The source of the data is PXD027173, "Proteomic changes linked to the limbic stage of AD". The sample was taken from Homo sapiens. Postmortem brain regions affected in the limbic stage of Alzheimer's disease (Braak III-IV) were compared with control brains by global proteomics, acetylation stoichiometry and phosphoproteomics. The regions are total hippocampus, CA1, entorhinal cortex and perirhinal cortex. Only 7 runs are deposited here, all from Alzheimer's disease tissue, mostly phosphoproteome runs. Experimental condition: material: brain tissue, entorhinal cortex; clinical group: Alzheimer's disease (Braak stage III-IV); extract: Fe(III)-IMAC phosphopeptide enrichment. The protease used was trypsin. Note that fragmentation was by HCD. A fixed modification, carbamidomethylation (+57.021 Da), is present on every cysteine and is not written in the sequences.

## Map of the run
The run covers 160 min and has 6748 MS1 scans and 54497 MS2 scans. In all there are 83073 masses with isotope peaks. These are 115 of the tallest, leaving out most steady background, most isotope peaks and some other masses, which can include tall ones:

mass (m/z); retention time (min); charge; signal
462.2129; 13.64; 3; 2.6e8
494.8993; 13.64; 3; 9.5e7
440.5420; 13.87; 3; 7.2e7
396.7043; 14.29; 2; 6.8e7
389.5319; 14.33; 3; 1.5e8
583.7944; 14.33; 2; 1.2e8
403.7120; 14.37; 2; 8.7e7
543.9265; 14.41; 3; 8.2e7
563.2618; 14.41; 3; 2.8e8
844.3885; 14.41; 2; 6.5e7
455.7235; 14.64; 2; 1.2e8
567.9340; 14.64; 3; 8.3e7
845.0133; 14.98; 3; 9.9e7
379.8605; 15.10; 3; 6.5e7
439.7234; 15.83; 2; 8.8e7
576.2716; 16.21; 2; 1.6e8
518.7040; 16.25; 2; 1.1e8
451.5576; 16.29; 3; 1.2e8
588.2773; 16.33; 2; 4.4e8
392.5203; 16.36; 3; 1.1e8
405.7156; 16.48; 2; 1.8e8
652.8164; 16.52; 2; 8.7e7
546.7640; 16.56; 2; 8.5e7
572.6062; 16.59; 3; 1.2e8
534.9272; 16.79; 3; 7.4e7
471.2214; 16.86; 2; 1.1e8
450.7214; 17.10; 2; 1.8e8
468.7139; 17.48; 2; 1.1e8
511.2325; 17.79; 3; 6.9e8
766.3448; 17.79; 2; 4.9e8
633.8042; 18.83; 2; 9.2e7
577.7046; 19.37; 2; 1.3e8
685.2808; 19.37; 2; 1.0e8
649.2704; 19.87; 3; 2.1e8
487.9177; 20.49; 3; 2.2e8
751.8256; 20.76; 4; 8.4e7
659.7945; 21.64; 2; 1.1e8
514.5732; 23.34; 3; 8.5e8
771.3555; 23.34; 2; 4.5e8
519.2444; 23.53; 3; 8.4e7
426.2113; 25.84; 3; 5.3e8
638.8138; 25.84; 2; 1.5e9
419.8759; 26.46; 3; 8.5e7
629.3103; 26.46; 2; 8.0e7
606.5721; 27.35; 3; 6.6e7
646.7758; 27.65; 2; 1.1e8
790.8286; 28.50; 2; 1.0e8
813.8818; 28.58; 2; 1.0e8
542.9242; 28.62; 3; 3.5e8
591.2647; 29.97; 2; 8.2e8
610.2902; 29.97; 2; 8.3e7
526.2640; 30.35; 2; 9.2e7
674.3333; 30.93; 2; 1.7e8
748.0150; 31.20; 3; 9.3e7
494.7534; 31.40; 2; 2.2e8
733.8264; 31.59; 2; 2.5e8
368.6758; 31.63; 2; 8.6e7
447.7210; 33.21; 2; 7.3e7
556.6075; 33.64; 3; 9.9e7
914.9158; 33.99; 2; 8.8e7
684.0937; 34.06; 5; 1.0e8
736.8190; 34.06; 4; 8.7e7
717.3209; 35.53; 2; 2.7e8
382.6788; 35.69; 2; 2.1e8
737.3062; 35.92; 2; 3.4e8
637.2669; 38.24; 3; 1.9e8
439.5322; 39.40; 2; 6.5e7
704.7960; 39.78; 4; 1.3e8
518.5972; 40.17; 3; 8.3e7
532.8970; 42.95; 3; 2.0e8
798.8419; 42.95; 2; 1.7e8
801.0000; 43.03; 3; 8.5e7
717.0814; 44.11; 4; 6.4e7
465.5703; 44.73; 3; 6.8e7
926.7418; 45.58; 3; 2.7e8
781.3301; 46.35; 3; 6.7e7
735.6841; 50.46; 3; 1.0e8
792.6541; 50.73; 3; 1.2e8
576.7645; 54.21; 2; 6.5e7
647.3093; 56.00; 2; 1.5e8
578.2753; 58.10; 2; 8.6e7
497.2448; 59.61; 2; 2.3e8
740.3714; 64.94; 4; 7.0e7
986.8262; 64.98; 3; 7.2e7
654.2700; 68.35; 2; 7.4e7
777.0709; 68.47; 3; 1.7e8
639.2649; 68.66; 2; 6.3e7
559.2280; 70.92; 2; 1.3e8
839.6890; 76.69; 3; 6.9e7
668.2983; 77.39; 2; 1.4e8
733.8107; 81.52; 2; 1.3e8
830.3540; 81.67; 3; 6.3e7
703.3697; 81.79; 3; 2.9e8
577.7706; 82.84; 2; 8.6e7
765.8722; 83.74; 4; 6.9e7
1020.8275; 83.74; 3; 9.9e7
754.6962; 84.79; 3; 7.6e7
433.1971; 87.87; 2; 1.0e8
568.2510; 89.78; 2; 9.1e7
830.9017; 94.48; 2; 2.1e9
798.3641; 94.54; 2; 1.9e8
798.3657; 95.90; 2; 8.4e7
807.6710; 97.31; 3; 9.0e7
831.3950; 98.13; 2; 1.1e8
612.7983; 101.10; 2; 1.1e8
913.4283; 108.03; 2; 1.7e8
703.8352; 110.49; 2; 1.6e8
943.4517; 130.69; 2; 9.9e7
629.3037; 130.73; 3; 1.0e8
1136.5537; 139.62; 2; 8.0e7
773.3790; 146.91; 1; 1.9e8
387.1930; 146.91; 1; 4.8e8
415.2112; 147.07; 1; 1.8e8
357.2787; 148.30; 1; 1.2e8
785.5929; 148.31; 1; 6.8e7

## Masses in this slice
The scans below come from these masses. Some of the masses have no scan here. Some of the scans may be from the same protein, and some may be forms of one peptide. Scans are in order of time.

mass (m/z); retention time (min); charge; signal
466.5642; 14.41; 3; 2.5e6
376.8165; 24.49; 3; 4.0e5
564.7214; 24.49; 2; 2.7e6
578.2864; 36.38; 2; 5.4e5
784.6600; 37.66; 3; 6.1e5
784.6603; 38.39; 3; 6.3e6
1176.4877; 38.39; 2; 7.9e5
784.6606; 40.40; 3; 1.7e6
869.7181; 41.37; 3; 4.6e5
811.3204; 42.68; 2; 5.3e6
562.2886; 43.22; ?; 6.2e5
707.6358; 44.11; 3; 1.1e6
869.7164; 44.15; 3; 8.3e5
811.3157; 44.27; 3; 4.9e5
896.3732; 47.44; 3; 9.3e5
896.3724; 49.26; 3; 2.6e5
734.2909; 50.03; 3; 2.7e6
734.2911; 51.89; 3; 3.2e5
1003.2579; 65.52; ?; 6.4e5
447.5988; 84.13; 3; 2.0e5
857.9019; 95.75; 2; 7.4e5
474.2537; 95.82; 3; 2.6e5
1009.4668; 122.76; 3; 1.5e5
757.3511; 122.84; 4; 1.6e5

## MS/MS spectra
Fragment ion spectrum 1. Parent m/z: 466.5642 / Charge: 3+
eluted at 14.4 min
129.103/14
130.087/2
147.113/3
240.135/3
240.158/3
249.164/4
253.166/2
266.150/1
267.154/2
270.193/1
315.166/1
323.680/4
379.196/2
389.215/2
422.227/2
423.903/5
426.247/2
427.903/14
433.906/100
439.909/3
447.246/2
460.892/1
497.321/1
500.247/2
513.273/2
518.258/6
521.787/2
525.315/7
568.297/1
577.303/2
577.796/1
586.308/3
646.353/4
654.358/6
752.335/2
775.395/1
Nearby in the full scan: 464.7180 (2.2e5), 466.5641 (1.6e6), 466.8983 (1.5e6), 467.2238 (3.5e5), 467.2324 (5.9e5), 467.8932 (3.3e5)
Putative IDs: {"IRSS[Phospho]VEKENQK": "50%", "IRS[Phospho]SVEKENQK": "50%"}
Too few site-determining ions to place the modification firmly.
Peak identities, assuming the first: 129.103 y1-H2O, 130.087 y1-NH3, 147.113 y1, 253.166 b2-NH3, 270.193 b2, 315.166 y5-NH3(2+), 323.680 y5(2+), 379.196 y6-H2O(2+), 389.215 y3, 426.247 b4-H3PO4, 433.906 precursor-H3PO4(3+), 460.892 precursor-NH3(3+), 500.247 y4-H2O, 513.273 b9-H3PO4(2+), 518.258 y4, 525.315 b5-H3PO4, 577.303 b10-H3PO4(2+), 646.353 y5, 654.358 b6-H3PO4, 752.335 b6, 775.395 y6

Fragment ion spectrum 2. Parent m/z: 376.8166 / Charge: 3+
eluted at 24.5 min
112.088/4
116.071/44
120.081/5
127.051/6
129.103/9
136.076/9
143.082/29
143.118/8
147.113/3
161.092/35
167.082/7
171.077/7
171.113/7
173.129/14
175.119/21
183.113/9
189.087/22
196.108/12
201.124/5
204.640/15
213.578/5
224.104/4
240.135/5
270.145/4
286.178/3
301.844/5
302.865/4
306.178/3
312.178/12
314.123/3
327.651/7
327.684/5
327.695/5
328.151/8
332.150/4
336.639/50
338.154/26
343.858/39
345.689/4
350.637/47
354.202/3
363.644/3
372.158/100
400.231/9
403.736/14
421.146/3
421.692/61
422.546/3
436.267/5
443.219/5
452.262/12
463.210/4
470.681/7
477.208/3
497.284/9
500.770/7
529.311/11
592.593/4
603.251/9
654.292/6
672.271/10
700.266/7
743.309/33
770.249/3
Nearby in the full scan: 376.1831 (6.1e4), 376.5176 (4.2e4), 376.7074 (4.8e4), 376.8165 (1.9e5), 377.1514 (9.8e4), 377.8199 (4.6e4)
Putative IDs: {"STVAS[Phospho]CMHR": "99%"}
Peak identities: 112.088 imm. R-NH3, 143.118 internal VA-CO, 161.092 a2, 171.077 b2-H2O, 171.113 internal VA, 173.129 internal TV-CO, 175.119 y1, 183.113 internal TV-H2O, 189.087 b2, 201.124 internal TV, 270.145 b3-H2O, 312.178 y2, 314.123 y7(3+), 336.639 y5-H3PO4(2+), 372.158 y6-H3PO4(2+), 421.146 y6(2+), 421.692 y7-H3PO4(2+), 443.219 y3, 470.681 y7(2+), 603.251 y4, 672.271 y5-H3PO4, 743.309 y6-H3PO4, 770.249 y5

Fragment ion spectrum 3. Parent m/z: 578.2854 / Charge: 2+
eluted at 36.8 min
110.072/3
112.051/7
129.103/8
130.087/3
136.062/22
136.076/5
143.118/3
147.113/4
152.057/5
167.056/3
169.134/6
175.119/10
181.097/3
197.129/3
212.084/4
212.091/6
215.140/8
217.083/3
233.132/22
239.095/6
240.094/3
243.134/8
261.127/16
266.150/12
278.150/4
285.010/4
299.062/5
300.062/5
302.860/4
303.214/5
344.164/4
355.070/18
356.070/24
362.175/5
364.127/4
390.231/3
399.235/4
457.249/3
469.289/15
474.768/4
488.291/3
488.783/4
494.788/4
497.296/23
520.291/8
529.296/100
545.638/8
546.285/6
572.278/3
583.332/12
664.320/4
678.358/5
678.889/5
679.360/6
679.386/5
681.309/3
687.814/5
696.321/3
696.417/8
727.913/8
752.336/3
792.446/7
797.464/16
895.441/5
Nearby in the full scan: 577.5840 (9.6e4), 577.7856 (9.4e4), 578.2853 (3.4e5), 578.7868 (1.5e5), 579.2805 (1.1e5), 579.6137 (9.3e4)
Putative IDs: {"M[Oxidation]LTINPS[Phospho]KR": "99%"}
Peak identities: 175.119 y1, 197.129 b2-CH4SO, 215.140 internal LT, 233.132 a2, 261.127 b2, 303.214 y2, 344.164 b3-H2O, 362.175 b3, 399.235 y7-H3PO4(2+), 457.249 b4-H2O, 469.289 y4-H3PO4, 529.296 precursor-H3PO4(2+), 546.285 precursor-CH4SO(2+), 572.278 b5-NH3, 583.332 y5-H3PO4, 681.309 y5, 696.417 y6-H3PO4, 797.464 y7-H3PO4, 895.441 y7

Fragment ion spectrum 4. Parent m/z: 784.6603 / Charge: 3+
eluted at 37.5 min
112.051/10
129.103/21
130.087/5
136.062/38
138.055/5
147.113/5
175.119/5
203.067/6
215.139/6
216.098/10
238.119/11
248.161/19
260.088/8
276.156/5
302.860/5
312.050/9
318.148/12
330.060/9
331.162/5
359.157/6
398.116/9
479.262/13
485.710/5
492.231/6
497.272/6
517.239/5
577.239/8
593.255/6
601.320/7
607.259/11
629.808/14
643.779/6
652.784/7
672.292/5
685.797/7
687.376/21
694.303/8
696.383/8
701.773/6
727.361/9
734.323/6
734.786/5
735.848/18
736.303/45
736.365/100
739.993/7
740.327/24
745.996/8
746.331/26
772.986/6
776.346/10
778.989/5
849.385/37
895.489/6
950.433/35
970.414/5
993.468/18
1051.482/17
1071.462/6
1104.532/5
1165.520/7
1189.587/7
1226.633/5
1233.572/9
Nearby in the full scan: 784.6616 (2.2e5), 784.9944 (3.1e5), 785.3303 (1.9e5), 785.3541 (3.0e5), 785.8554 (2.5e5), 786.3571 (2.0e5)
Putative IDs: {"SDGVKESS[Phospho]ESTNTTIEDEDTK": "40%", "SDGVKESSES[Phospho]TNTTIEDEDTK": "25%", "SDGVKES[Phospho]SESTNTTIEDEDTK": "25%", "SDGVKESSEST[Phospho]NTTIEDEDTK": "5%"}
Too few site-determining ions to place the modification firmly.
Peak identities, assuming the first: 129.103 y1-H2O, 130.087 y1-NH3, 147.113 y1, 203.067 b2, 248.161 y2, 260.088 b3, 331.162 a4, 359.157 b4, 492.231 y4, 517.239 y9-H2O(2+), 607.259 y5, 652.784 b13-H3PO4(2+), 701.773 b13(2+), 736.303 y6, 778.989 precursor-NH3(3+), 849.385 y7, 950.433 y8, 1051.482 y9, 1165.520 y10

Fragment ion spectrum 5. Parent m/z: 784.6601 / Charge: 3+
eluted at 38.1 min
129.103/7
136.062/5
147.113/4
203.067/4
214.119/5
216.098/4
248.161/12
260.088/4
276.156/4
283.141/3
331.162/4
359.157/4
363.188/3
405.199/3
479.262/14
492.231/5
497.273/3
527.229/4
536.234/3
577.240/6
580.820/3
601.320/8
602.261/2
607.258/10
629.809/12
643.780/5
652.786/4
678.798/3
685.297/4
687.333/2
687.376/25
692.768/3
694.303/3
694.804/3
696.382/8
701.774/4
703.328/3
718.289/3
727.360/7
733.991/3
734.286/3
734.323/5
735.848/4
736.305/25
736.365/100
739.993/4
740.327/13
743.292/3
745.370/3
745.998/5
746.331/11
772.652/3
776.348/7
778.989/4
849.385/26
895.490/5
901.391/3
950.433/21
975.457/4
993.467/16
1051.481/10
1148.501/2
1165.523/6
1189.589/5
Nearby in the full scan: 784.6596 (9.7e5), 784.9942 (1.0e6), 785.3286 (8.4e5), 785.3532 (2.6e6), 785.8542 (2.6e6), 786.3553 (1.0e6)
Putative IDs: {"SDGVKESS[Phospho]ESTNTTIEDEDTK": "65%", "SDGVKESSES[Phospho]TNTTIEDEDTK": "25%", "SDGVKESSEST[Phospho]NTTIEDEDTK": "5%"}
Too few site-determining ions to place the modification firmly.
Peak identities, assuming the first: 129.103 y1-H2O, 147.113 y1, 203.067 b2, 248.161 y2, 260.088 b3, 331.162 a4, 359.157 b4, 363.188 y3, 492.231 y4, 602.261 b12-H3PO4(2+), 607.258 y5, 652.786 b13-H3PO4(2+), 692.768 b13-H2O(2+), 701.774 b13(2+), 703.328 b7, 718.289 y6-H2O, 736.305 y6, 743.292 b14-H2O(2+), 778.989 precursor-NH3(3+), 849.385 y7, 901.391 b9-H3PO4, 950.433 y8, 1051.481 y9, 1148.501 y10-NH3, 1165.523 y10

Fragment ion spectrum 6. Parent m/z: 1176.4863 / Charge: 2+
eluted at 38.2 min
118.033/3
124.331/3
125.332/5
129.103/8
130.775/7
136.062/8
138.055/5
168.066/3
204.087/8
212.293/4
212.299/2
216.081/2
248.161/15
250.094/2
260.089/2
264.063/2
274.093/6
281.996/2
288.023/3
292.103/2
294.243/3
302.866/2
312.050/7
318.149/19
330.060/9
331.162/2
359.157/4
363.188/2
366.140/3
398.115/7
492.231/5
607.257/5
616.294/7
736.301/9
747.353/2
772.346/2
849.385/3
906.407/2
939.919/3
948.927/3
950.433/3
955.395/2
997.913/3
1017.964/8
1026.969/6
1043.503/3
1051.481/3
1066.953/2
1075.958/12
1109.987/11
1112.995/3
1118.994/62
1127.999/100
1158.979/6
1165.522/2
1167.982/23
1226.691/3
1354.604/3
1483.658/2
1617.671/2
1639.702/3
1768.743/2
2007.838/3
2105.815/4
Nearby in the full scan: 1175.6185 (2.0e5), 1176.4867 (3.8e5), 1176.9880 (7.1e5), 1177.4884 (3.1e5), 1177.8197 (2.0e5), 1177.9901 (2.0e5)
Putative IDs: {"SDGVKESSES[Phospho]TNTTIEDEDTK": "35%", "SDGVKESS[Phospho]ESTNTTIEDEDTK": "25%", "SDGVKES[Phospho]SESTNTTIEDEDTK": "20%", "SDGVKESSEST[Phospho]NTTIEDEDTK": "15%"}
Too few site-determining ions to place the modification firmly.
Peak identities, assuming the first: 129.103 y1-H2O, 248.161 y2, 260.089 b3, 331.162 a4, 359.157 b4, 363.188 y3, 492.231 y4, 607.257 y5, 616.294 b6, 736.301 y6, 772.346 b8-H2O, 849.385 y7, 950.433 y8, 1051.481 y9, 1165.522 y10, 1167.982 precursor-NH3(2+)

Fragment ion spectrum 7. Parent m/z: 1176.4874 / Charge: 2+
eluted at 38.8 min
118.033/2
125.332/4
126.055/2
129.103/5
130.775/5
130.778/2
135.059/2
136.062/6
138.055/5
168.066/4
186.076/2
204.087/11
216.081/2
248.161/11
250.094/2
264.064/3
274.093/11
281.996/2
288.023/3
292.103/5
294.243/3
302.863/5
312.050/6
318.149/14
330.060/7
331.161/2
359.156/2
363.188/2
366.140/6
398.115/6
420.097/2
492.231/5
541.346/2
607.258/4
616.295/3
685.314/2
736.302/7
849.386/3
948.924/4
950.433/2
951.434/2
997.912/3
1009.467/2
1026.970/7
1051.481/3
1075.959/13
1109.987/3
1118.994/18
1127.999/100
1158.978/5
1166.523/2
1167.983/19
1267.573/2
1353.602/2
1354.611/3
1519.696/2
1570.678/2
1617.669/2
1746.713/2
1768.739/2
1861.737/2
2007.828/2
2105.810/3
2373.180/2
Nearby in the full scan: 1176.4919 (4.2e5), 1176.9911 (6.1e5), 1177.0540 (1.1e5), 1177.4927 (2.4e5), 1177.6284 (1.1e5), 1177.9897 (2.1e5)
Putative IDs: {"SDGVKES[Phospho]SESTNTTIEDEDTK": "60%", "SDGVKESS[Phospho]ESTNTTIEDEDTK": "30%"}
Too few site-determining ions to place the modification firmly.
Peak identities, assuming the first: 129.103 y1-H2O, 248.161 y2, 331.161 a4, 359.156 b4, 363.188 y3, 492.231 y4, 607.258 y5, 616.295 b6, 685.314 b7-H3PO4, 736.302 y6, 849.386 y7, 950.433 y8, 951.434 y8+i, 1051.481 y9, 1167.983 precursor-NH3(2+), 1353.602 y12, 1354.611 y12+i

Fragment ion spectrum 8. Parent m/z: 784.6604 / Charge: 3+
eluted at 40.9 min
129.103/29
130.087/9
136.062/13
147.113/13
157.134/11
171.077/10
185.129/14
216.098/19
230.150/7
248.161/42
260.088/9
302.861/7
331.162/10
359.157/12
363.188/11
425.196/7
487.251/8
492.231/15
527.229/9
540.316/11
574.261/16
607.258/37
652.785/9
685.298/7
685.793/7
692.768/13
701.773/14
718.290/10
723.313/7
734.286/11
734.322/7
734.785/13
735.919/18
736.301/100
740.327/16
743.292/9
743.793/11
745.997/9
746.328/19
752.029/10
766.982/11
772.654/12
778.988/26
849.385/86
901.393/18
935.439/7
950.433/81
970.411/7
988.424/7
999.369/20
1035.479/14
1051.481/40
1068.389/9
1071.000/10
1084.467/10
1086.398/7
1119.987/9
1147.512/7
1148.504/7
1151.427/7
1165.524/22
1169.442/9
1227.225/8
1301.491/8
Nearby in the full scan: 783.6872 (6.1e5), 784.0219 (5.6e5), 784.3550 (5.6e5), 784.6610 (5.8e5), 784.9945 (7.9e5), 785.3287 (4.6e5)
Putative IDs: {"SDGVKES[Phospho]SESTNTTIEDEDTK": "75%", "SDGVKESS[Phospho]ESTNTTIEDEDTK": "20%"}
Too few site-determining ions to place the modification firmly.
Peak identities, assuming the first: 129.103 y1-H2O, 130.087 y1-NH3, 147.113 y1, 216.098 internal TN, 230.150 y2-H2O, 248.161 y2, 260.088 b3, 331.162 a4, 359.157 b4, 363.188 y3, 425.196 y7(2+), 487.251 b5, 492.231 y4, 574.261 y10-H2O(2+), 607.258 y5, 652.785 b13-H3PO4(2+), 692.768 b13-H2O(2+), 701.773 b13(2+), 718.290 y6-H2O, 736.301 y6, 743.292 b14-H2O(2+), 743.793 b14-H2O(2+)+i, 778.988 precursor-NH3(3+), 849.385 y7, 901.393 b9-H3PO4, 950.433 y8, 988.424 b10-H3PO4, 999.369 b9, 1051.481 y9, 1068.389 b10-H2O, 1086.398 b10, 1147.512 y10-H2O, 1148.504 y10-NH3, 1165.524 y10, 1169.442 b11-H2O, 1301.491 b12

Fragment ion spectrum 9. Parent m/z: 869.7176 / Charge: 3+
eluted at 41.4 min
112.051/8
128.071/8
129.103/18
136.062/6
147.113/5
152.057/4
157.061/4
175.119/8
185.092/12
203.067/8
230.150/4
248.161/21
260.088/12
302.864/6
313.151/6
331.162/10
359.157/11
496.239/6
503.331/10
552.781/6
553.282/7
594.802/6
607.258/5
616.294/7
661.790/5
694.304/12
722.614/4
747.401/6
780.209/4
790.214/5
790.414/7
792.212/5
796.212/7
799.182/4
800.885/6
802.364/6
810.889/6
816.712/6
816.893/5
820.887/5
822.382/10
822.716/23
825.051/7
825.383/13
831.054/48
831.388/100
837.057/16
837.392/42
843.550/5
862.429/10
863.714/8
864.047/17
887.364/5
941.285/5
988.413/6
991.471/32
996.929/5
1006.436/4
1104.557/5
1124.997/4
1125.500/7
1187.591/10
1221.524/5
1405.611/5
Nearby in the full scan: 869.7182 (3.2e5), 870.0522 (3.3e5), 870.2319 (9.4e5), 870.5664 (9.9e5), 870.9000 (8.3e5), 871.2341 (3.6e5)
Putative IDs: {"SDGVKESSESTNTT[Phospho]IEDEDTKVR": "90%", "SDGVKESSESTNT[Phospho]TIEDEDTKVR": "5%"}
Too few site-determining ions to place the modification firmly.
Peak identities, assuming the first: 175.119 y1, 203.067 b2, 260.088 b3, 331.162 a4, 359.157 b4, 496.239 y8(2+), 503.331 y4, 552.781 y9(2+), 553.282 y9(2+)+i, 616.294 b6, 661.790 b13(2+), 747.401 y6, 802.364 y21(3+), 837.057 precursor-H3PO4(3+), 837.392 precursor-H3PO4(3+)+i, 862.429 y7, 863.714 precursor-H2O(3+), 864.047 precursor-NH3(3+), 991.471 y8, 1006.436 b10, 1104.557 y9, 1124.997 y19(2+), 1125.500 y19(2+)+i, 1187.591 y10-H3PO4, 1221.524 b12, 1405.611 b14-H3PO4

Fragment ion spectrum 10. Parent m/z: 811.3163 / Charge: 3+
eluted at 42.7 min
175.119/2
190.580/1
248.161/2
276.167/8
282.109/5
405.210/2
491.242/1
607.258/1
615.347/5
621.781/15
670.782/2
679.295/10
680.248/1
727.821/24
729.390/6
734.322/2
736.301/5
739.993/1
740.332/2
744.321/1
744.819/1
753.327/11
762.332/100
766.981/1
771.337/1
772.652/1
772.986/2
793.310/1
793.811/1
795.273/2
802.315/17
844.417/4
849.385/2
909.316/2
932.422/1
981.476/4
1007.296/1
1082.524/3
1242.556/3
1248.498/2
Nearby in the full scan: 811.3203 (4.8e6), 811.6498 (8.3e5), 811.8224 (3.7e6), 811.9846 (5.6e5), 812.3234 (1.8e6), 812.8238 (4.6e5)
Putative IDs: {"S[Phospho]DGVKESSESTNTT[Phospho]IEDEDTK": "15%", "SDGVKES[Phospho]SESTNTT[Phospho]IEDEDTK": "5%", "S[Phospho]DGVKESSES[Phospho]TNTTIEDEDTK": "5%", "SDGVKESS[Phospho]ESTNTT[Phospho]IEDEDTK": "5%"}
Too few site-determining ions to place the modification firmly.
Peak identities, assuming the first: 248.161 y2, 607.258 y5, 736.301 y6, 849.385 y7, 932.422 y8-H3PO4

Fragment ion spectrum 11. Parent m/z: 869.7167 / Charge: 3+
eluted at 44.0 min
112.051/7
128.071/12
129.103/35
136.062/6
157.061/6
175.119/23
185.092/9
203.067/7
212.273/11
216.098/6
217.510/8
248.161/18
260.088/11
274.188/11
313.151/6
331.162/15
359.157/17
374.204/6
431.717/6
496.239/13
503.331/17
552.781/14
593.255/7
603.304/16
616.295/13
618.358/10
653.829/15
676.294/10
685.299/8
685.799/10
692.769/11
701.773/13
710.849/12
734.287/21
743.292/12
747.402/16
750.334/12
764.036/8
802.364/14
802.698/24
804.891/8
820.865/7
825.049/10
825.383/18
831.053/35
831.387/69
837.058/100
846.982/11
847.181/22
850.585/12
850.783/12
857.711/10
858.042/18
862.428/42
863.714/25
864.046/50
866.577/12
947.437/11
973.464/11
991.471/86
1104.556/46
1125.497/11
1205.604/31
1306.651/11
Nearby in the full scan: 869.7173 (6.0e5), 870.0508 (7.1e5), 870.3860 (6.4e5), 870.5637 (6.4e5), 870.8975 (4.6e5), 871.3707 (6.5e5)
Same precursor as scan 9, but 3 min later. A modification may sit on another residue here, which would move the fragments between the two sites. Recurring here: that scan's y4, y6, y7, y8, y8(2+), y9, y9(2+) and y21(3+).
Putative IDs: {"SDGVKES[Phospho]SESTNTTIEDEDTKVR": "55%", "SDGVKESS[Phospho]ESTNTTIEDEDTKVR": "40%"}
Too few site-determining ions to place the modification firmly.
Peak identities, assuming the first: 175.119 y1, 203.067 b2, 216.098 internal TN, 260.088 b3, 274.188 y2, 331.162 a4, 359.157 b4, 374.204 y6(2+), 431.717 y7(2+), 496.239 y8(2+), 503.331 y4, 552.781 y9(2+), 603.304 y10(2+), 616.295 b6, 618.358 y5, 653.829 y11(2+), 692.769 b13-H2O(2+), 701.773 b13(2+), 710.849 y12(2+), 743.292 b14-H2O(2+), 747.402 y6, 802.364 y21(3+), 802.698 y21(3+)+i, 804.891 y14(2+), 837.058 precursor-H3PO4(3+), 862.428 y7, 863.714 precursor-H2O(3+), 864.046 precursor-NH3(3+), 947.437 y17-H3PO4(2+), 973.464 y8-H2O, 991.471 y8, 1104.556 y9, 1205.604 y10, 1306.651 y11

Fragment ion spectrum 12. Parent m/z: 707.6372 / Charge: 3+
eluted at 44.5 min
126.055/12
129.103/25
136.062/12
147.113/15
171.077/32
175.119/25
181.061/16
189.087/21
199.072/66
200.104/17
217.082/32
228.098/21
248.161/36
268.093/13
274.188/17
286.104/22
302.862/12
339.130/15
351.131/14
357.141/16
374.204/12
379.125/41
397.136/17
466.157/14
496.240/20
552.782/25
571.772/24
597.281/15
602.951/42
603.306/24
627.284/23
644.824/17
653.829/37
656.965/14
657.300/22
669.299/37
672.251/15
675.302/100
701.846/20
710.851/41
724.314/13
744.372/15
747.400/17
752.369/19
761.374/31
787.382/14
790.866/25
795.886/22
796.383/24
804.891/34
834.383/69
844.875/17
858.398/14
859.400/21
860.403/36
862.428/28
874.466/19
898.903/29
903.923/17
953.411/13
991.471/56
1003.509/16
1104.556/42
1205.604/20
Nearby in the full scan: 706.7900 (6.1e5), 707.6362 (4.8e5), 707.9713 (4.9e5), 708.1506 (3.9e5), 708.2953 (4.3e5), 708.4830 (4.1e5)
Relative to scan 9, this peptide measures about 486.24 Da lighter. Shared peaks include scan 9's y1, y6, y7, y8, y8(2+), y9 and y9(2+).
Putative IDs: {"ESSES[Phospho]TNTTIEDEDTKVR": "70%", "ESSEST[Phospho]NTTIEDEDTKVR": "20%", "ESSESTNT[Phospho]TIEDEDTKVR": "5%"}
Too few site-determining ions to place the modification firmly.
Peak identities, assuming the first: 175.119 y1, 189.087 a2, 199.072 b2-H2O, 217.082 b2, 274.188 y2, 286.104 b3-H2O, 374.204 y6(2+), 496.240 y8(2+), 552.782 y9(2+), 603.306 y10(2+), 644.824 y11-H2O(2+), 653.829 y11(2+), 701.846 y12-H2O(2+), 710.851 y12(2+), 747.400 y6, 752.369 y13-H2O(2+), 761.374 y13(2+), 795.886 y14-H3PO4(2+), 796.383 y14-H3PO4(2+)+i, 844.875 y14(2+), 860.403 y15-H3PO4(2+), 862.428 y7, 903.923 y16-H3PO4(2+), 991.471 y8, 1104.556 y9, 1205.604 y10

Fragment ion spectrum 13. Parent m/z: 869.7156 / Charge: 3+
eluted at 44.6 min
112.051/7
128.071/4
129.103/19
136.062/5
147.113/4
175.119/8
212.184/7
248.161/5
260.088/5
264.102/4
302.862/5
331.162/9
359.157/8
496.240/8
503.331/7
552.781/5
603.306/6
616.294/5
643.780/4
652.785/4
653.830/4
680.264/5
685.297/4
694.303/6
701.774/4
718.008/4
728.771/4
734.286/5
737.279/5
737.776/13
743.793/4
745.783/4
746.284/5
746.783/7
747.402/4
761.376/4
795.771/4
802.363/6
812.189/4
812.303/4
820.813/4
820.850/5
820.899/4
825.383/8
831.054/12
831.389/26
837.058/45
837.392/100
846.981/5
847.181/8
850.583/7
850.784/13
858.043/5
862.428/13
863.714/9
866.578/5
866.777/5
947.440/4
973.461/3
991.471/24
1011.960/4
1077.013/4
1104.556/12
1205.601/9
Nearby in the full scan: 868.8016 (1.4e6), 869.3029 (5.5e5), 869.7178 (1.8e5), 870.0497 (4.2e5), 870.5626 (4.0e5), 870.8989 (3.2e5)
Putative IDs: {"SDGVKESSES[Phospho]TNTTIEDEDTKVR": "35%", "SDGVKES[Phospho]SESTNTTIEDEDTKVR": "35%", "SDGVKESS[Phospho]ESTNTTIEDEDTKVR": "30%"}
Too few site-determining ions to place the modification firmly.
Peak identities, assuming the first: 175.119 y1, 260.088 b3, 331.162 a4, 359.157 b4, 496.240 y8(2+), 503.331 y4, 552.781 y9(2+), 603.306 y10(2+), 616.294 b6, 652.785 b13-H3PO4(2+), 653.830 y11(2+), 701.774 b13(2+), 747.402 y6, 761.376 y13(2+), 802.363 y21(3+), 837.058 precursor-H3PO4(3+), 837.392 precursor-H3PO4(3+)+i, 862.428 y7, 863.714 precursor-H2O(3+), 947.440 y17-H3PO4(2+), 973.461 y8-H2O, 991.471 y8, 1011.960 y18-H3PO4(2+), 1104.556 y9, 1205.601 y10

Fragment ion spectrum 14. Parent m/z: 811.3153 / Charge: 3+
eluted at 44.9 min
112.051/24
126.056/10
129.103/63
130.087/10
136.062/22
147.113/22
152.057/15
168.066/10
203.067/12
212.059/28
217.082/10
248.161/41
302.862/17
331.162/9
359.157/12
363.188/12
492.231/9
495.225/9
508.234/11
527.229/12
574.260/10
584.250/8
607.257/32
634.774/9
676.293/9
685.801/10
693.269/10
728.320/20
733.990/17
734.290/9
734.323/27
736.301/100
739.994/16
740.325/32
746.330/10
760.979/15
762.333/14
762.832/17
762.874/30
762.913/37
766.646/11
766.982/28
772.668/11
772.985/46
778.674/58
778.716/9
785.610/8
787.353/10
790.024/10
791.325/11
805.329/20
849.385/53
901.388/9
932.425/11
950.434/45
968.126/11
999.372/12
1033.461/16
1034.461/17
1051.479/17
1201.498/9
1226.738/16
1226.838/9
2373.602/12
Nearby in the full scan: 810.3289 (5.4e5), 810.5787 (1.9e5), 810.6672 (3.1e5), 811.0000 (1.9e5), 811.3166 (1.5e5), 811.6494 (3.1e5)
Putative IDs: {"SDGVKES[Phospho]SES[Phospho]TNTTIEDEDTK": "45%", "SDGVKESS[Phospho]ES[Phospho]TNTTIEDEDTK": "20%", "SDGVKES[Phospho]SEST[Phospho]NTTIEDEDTK": "20%", "SDGVKESS[Phospho]EST[Phospho]NTTIEDEDTK": "10%"}
Too few site-determining ions to place the modification firmly.
Peak identities, assuming the first: 129.103 y1-H2O, 130.087 y1-NH3, 147.113 y1, 203.067 b2, 248.161 y2, 331.162 a4, 359.157 b4, 363.188 y3, 492.231 y4, 574.260 y10-H2O(2+), 607.257 y5, 736.301 y6, 849.385 y7, 901.388 b9-H3PO4, 932.425 y8-H2O, 950.434 y8, 999.372 b9, 1033.461 y9-H2O, 1034.461 y9-NH3, 1051.479 y9

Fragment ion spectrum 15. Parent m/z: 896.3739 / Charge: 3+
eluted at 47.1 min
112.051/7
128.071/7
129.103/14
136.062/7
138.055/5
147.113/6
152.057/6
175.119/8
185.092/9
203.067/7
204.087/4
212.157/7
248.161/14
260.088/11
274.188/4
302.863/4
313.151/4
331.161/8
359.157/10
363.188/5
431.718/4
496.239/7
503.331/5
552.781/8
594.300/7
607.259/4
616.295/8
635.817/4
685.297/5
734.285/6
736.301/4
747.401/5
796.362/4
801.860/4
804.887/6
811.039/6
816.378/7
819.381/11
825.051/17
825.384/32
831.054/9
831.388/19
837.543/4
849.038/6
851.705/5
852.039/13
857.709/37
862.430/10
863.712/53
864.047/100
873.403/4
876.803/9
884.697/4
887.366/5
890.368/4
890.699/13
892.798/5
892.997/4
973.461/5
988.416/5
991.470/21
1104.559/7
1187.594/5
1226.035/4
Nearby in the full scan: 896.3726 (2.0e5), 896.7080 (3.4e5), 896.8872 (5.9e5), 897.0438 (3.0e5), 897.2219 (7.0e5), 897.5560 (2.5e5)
Putative IDs: {"SDGVKESSES[Phospho]TNTT[Phospho]IEDEDTKVR": "30%", "SDGVKES[Phospho]SESTNTT[Phospho]IEDEDTKVR": "20%", "SDGVKESS[Phospho]ESTNTT[Phospho]IEDEDTKVR": "15%", "SDGVKESSEST[Phospho]NTT[Phospho]IEDEDTKVR": "10%"}
Too few site-determining ions to place the modification firmly.
Peak identities, assuming the first: 175.119 y1, 203.067 b2, 260.088 b3, 274.188 y2, 331.161 a4, 359.157 b4, 431.718 y7(2+), 496.239 y8(2+), 503.331 y4, 552.781 y9(2+), 594.300 y10-H3PO4(2+), 616.295 b6, 685.297 y11-NH3(2+), 747.401 y6, 862.430 y7, 863.712 precursor-H3PO4(3+), 864.047 precursor-H3PO4(3+)+i, 890.368 precursor-H2O(3+), 890.699 precursor-NH3(3+), 973.461 y8-H2O, 988.416 b10-H3PO4, 991.470 y8, 1104.559 y9, 1187.594 y10-H3PO4

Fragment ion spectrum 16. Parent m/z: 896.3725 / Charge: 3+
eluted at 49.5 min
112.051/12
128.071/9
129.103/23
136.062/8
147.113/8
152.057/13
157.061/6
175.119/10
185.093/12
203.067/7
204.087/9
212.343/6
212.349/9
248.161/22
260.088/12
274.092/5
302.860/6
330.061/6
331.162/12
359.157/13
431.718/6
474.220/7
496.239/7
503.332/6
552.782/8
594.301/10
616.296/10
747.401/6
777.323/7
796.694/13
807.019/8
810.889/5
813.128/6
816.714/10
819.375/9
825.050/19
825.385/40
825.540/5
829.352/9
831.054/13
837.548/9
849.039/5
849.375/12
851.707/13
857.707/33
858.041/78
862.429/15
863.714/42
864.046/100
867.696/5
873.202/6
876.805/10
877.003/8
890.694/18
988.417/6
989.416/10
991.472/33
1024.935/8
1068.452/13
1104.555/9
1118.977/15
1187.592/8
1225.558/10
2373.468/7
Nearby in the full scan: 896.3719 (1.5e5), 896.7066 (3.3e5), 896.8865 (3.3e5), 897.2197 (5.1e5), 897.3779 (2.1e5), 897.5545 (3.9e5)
Putative IDs: {"SDGVKESSES[Phospho]TNTT[Phospho]IEDEDTKVR": "30%", "SDGVKESSEST[Phospho]NTT[Phospho]IEDEDTKVR": "20%", "SDGVKESSESTNT[Phospho]T[Phospho]IEDEDTKVR": "15%", "SDGVKES[Phospho]SESTNTT[Phospho]IEDEDTKVR": "15%"}
Too few site-determining ions to place the modification firmly.
Peak identities, assuming the first: 175.119 y1, 203.067 b2, 260.088 b3, 331.162 a4, 359.157 b4, 431.718 y7(2+), 474.220 internal EDTK, 496.239 y8(2+), 503.332 y4, 552.782 y9(2+), 594.301 y10-H3PO4(2+), 616.296 b6, 747.401 y6, 862.429 y7, 863.714 precursor-H3PO4(3+), 864.046 precursor-H3PO4(3+)+i, 890.694 precursor-NH3(3+), 988.417 b10-H3PO4, 991.472 y8, 1104.555 y9, 1187.592 y10-H3PO4

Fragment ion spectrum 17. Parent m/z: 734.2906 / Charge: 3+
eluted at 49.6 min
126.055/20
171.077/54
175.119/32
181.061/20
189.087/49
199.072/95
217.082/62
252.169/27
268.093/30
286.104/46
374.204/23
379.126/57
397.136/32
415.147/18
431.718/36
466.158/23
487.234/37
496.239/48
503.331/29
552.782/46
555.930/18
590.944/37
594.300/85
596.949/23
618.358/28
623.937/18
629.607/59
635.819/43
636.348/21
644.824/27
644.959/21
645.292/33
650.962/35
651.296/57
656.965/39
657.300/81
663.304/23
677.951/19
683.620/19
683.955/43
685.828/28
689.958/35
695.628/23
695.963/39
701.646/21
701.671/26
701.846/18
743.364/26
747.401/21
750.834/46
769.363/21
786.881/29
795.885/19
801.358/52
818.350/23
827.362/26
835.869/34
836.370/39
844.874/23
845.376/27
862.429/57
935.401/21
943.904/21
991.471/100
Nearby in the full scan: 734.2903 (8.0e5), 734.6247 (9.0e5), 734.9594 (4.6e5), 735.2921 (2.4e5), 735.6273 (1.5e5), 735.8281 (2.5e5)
Putative IDs: {"ESS[Phospho]ESTNTT[Phospho]IEDEDTKVR": "45%", "ES[Phospho]SESTNTT[Phospho]IEDEDTKVR": "20%", "ESS[Phospho]ESTNT[Phospho]TIEDEDTKVR": "20%", "ES[Phospho]SESTNT[Phospho]TIEDEDTKVR": "5%"}
Too few site-determining ions to place the modification firmly.
Peak identities, assuming the first: 175.119 y1, 189.087 a2, 199.072 b2-H2O, 217.082 b2, 252.169 y4(2+), 286.104 b3-H3PO4, 374.204 y6(2+), 415.147 b4-H3PO4, 431.718 y7(2+), 487.234 y8-H2O(2+), 496.239 y8(2+), 503.331 y4, 552.782 y9(2+), 594.300 y10-H3PO4(2+), 618.358 y5, 644.824 y11-H3PO4(2+), 701.846 y12-H3PO4(2+), 747.401 y6, 750.834 y12(2+), 795.885 y14-H3PO4(2+), 801.358 y13(2+), 835.869 y14-H2O(2+), 836.370 y14-H2O(2+)+i, 844.874 y14(2+), 845.376 y14(2+)+i, 862.429 y7, 943.904 y16-H3PO4(2+), 991.471 y8

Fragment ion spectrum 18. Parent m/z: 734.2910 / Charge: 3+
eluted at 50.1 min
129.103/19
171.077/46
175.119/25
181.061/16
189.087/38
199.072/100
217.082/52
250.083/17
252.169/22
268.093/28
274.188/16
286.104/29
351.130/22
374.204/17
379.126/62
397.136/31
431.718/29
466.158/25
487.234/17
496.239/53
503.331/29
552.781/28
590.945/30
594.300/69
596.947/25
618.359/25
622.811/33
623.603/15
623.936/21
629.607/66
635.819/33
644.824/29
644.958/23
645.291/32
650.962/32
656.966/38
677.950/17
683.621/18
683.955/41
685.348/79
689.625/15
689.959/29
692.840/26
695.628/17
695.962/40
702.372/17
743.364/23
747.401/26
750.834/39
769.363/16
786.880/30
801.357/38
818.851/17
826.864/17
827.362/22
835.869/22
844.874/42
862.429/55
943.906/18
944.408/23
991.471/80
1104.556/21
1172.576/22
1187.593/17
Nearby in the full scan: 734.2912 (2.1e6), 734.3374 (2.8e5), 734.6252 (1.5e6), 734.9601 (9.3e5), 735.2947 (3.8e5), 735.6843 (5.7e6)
Against scan 9, this peptide measures about 406.28 Da lighter. Recurring here: scan 9's y1, y4, y6, y7, y8, y8(2+), y9 and y9(2+).
Putative IDs: {"ESSES[Phospho]TNTT[Phospho]IEDEDTKVR": "60%", "ESS[Phospho]ESTNTT[Phospho]IEDEDTKVR": "25%", "ES[Phospho]SESTNTT[Phospho]IEDEDTKVR": "5%"}
Too few site-determining ions to place the modification firmly.
Peak identities, assuming the first: 175.119 y1, 189.087 a2, 199.072 b2-H2O, 217.082 b2, 252.169 y4(2+), 274.188 y2, 286.104 b3-H2O, 374.204 y6(2+), 431.718 y7(2+), 487.234 y8-H2O(2+), 496.239 y8(2+), 503.331 y4, 552.781 y9(2+), 594.300 y10-H3PO4(2+), 618.359 y5, 644.824 y11-H3PO4(2+), 747.401 y6, 750.834 y12(2+), 801.357 y13(2+), 835.869 y14-H3PO4(2+), 862.429 y7, 943.906 y16-H3PO4(2+), 944.408 y16-H3PO4(2+)+i, 991.471 y8, 1104.556 y9, 1187.593 y10-H3PO4

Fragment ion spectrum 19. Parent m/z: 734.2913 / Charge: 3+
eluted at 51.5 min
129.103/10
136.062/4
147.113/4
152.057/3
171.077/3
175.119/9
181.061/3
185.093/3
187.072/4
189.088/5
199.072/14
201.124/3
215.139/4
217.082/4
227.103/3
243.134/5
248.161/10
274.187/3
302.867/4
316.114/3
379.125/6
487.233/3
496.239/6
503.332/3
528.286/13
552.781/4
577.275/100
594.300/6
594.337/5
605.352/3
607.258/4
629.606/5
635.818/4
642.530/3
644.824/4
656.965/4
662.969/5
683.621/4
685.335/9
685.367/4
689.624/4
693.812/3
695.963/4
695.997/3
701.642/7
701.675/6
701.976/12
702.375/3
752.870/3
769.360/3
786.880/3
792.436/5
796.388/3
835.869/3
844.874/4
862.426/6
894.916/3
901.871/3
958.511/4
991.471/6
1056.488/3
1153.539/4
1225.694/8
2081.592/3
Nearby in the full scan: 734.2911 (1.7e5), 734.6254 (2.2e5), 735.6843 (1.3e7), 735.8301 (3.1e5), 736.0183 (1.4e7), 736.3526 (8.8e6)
Against scan 9, this peptide measures about 406.28 Da lighter. Shared peaks include scan 9's y1, y4, y7, y8, y8(2+) and y9(2+).
Putative IDs: {"ESSES[Phospho]TNTT[Phospho]IEDEDTKVR": "60%", "ESSEST[Phospho]NTT[Phospho]IEDEDTKVR": "15%", "ESS[Phospho]ESTNTT[Phospho]IEDEDTKVR": "15%"}
Too few site-determining ions to place the modification firmly.
Peak identities, assuming the first: 175.119 y1, 189.088 a2, 199.072 b2-H2O, 217.082 b2, 274.187 y2, 487.233 y8-H2O(2+), 496.239 y8(2+), 503.332 y4, 552.781 y9(2+), 594.300 y10-H3PO4(2+), 644.824 y11-H3PO4(2+), 693.812 y11(2+), 835.869 y14-H3PO4(2+), 862.426 y7, 991.471 y8

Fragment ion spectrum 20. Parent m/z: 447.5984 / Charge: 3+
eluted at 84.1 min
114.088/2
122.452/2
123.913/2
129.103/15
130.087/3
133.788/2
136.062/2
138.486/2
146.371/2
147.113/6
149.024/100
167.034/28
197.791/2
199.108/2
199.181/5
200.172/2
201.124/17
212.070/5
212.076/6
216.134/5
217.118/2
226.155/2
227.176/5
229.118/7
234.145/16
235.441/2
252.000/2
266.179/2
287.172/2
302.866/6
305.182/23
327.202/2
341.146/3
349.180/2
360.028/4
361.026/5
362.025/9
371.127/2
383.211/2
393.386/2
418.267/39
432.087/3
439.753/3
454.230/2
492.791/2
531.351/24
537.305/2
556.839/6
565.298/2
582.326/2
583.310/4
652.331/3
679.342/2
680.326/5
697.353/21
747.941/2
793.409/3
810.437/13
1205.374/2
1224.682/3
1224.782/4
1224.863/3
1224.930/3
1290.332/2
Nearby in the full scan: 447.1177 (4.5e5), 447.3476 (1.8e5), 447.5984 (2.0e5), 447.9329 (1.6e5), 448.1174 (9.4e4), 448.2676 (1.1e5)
Putative IDs: {"DLKPENLLLASK": "99%"}
Peak identities: 129.103 y1-H2O, 130.087 y1-NH3, 147.113 y1, 199.181 internal LL-CO, 201.124 a2, 216.134 y2-H2O, 217.118 y2-NH3, 226.155 internal KP, 227.176 internal LL, 229.118 b2, 234.145 y2, 266.179 y5(2+), 287.172 y3-H2O, 305.182 y3, 341.146 internal PEN, 349.180 b6(2+), 418.267 y4, 454.230 internal PENL, 492.791 y9(2+), 531.351 y5, 556.839 y10(2+), 565.298 b5-H2O, 583.310 b5, 679.342 b6-H2O, 680.326 b6-NH3, 697.353 b6, 793.409 b7-NH3, 810.437 b7

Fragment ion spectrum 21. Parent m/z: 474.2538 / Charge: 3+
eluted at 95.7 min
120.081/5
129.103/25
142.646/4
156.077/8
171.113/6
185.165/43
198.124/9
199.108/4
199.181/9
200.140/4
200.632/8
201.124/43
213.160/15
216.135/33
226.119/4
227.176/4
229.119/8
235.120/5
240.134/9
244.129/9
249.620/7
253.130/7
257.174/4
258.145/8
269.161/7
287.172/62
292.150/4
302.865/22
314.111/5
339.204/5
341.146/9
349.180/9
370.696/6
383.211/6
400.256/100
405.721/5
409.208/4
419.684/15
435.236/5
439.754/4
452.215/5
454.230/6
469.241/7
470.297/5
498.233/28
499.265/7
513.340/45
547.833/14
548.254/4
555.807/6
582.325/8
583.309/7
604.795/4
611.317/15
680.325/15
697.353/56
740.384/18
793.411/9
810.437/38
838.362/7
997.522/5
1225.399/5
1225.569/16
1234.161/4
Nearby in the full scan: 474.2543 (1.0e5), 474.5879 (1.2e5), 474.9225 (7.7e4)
Relative to scan 20, the neutral mass is about 79.97 Da heavier. The peaks in common include that scan's b2, b5, b6, b6(2+) and b7. Moved by the same mass: scan 20's y2 to 314.111, y4 to 498.233, y5 to 611.317.
Putative IDs: {"DLKPENLLLAS[Phospho]K": "99%"}
Peak identities: 129.103 y1-H2O, 199.181 internal LL-CO, 200.632 y4-H3PO4(2+), 201.124 a2, 216.135 y2-H3PO4, 227.176 internal LL, 229.119 b2, 249.620 y4(2+), 257.174 y5-H3PO4(2+), 287.172 y3-H3PO4, 314.111 y2, 339.204 b3-H2O, 341.146 internal PEN, 349.180 b6(2+), 400.256 y4-H3PO4, 405.721 b7(2+), 454.230 internal PENL, 469.241 internal KPEN, 498.233 y4, 513.340 y5-H3PO4, 547.833 y10-H3PO4(2+), 583.309 b5, 611.317 y5, 680.325 b6-NH3, 697.353 b6, 793.411 b7-NH3, 810.437 b7

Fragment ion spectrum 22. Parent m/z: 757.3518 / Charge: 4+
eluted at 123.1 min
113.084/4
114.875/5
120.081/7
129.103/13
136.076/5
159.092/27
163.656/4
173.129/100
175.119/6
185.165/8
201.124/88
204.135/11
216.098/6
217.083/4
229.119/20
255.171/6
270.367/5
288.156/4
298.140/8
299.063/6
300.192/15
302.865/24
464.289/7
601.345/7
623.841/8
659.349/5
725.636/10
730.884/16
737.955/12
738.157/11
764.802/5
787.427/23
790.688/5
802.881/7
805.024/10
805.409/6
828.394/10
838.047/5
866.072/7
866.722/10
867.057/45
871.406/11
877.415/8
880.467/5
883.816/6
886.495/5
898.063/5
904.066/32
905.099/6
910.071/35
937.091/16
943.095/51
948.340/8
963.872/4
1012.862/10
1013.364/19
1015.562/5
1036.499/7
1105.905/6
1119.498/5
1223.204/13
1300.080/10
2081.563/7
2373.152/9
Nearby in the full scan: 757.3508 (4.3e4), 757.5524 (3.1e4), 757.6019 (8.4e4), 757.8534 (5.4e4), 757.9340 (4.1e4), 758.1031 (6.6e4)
Putative IDs: {"SLVESVSSS[Phospho]PNKESNEEEQVWHFLGK": "60%", "SLVESVSSSPNKES[Phospho]NEEEQVWHFLGK": "10%", "SLVES[Phospho]VSSSPNKESNEEEQVWHFLGK": "5%", "SLVESVS[Phospho]SSPNKESNEEEQVWHFLGK": "5%"}
Too few site-determining ions to place the modification firmly.
Peak identities, assuming the first: 120.081 imm. F, 129.103 y1-H2O, 159.092 imm. W, 173.129 a2, 201.124 b2, 204.135 y2, 300.192 b3, 464.289 y4, 601.345 y5, 787.427 y6, 866.722 y22(3+), 886.495 y7, 904.066 b23(3+), 1119.498 y18(2+)

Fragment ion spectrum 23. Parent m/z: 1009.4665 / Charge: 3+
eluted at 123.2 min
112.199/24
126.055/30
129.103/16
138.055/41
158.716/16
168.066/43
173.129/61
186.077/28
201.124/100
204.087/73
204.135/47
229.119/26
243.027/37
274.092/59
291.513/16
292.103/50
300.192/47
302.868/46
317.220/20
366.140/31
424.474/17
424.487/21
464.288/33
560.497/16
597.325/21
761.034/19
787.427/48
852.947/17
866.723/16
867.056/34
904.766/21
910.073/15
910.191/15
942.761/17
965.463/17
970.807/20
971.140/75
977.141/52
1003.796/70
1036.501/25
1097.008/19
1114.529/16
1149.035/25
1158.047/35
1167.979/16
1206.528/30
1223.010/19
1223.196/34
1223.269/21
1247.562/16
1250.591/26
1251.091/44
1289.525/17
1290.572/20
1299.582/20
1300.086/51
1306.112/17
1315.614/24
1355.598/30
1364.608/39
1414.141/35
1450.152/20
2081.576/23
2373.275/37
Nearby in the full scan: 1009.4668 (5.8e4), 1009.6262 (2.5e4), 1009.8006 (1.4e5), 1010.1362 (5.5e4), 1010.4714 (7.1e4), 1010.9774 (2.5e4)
Putative IDs: {"SLVESVSSS[Phospho]PNKESNEEEQVWHFLGK": "40%", "SLVESVSSSPNKES[Phospho]NEEEQVWHFLGK": "20%", "SLVESVSS[Phospho]SPNKESNEEEQVWHFLGK": "15%", "SLVESVS[Phospho]SSPNKESNEEEQVWHFLGK": "10%"}
Too few site-determining ions to place the modification firmly.
Peak identities, assuming the first: 129.103 y1-H2O, 173.129 a2, 201.124 b2, 204.135 y2, 300.192 b3, 317.220 y3, 464.288 y4, 597.325 b6-H2O, 787.427 y6, 942.761 y24(3+), 1003.796 precursor-NH3(3+), 1206.528 y20(2+), 1247.562 y21-NH3(2+), 1250.591 y22-H3PO4(2+), 1251.091 y22-H3PO4(2+)+i, 1290.572 y22-H2O(2+), 1299.582 y22(2+), 1300.086 y22(2+)+i, 1355.598 b23(2+)

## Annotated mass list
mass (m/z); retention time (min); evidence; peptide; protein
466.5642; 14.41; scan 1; IRSS[Phospho]VEKENQK (site uncertain); PPIG
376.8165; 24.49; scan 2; STVAS[Phospho]CMHR; CAMK2A
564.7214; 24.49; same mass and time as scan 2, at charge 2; STVAS[Phospho]CMHR; CAMK2A
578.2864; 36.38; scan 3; M[Oxidation]LTINPS[Phospho]KR; CAMK2A
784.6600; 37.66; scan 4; SDGVKESS[Phospho]ESTNTTIEDEDTK (site uncertain); CAMK2A
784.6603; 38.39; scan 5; SDGVKESS[Phospho]ESTNTTIEDEDTK (site uncertain); CAMK2A
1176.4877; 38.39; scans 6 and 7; SDGVKES[Phospho]SESTNTTIEDEDTK (site uncertain); CAMK2A
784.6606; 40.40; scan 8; SDGVKES[Phospho]SESTNTTIEDEDTK (site uncertain); CAMK2A
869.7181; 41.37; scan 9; SDGVKESSESTNTT[Phospho]IEDEDTKVR (site uncertain); CAMK2A
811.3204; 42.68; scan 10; S[Phospho]DGVKESSESTNTT[Phospho]IEDEDTK (only a guess); CAMK2A, if the peptide is right
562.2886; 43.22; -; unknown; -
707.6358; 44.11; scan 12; ESSES[Phospho]TNTTIEDEDTKVR (site uncertain); CAMK2A
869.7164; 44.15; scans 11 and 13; SDGVKES[Phospho]SESTNTTIEDEDTKVR (site uncertain); CAMK2A
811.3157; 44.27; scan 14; SDGVKES[Phospho]SES[Phospho]TNTTIEDEDTK (site uncertain); CAMK2A
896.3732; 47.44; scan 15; SDGVKESSES[Phospho]TNTT[Phospho]IEDEDTKVR (only a guess); CAMK2A, if the peptide is right
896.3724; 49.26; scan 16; SDGVKESSES[Phospho]TNTT[Phospho]IEDEDTKVR (only a guess); CAMK2A, if the peptide is right
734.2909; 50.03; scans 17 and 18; ESSES[Phospho]TNTT[Phospho]IEDEDTKVR (site uncertain); CAMK2A
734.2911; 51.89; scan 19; ESSES[Phospho]TNTT[Phospho]IEDEDTKVR (site uncertain); CAMK2A
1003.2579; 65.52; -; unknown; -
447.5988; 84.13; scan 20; DLKPENLLLASK; CAMK2A (or a close relative)
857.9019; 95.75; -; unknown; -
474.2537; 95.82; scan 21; DLKPENLLLAS[Phospho]K; CAMK2A (or a close relative)
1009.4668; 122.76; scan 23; SLVESVSSS[Phospho]PNKESNEEEQVWHFLGK (site uncertain); PPA2
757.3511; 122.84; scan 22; SLVESVSSS[Phospho]PNKESNEEEQVWHFLGK (site uncertain); PPA2

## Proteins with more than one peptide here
- Scans 2, 3, 4, 5, 6, 7, 8, 9, 11, 12, 13, 14, 17, 18, 19, 20 and 21: 6 peptides of Calcium/calmodulin-dependent protein kinase type II subunit alpha (CAMK2A, Q9UQM7). These scans cover residues 135-146, 251-259, 275-283 and 324-346 of its 478 residues. 1 of the peptides could also come from a close relative. Scans 10, 15 and 16 may belong here too.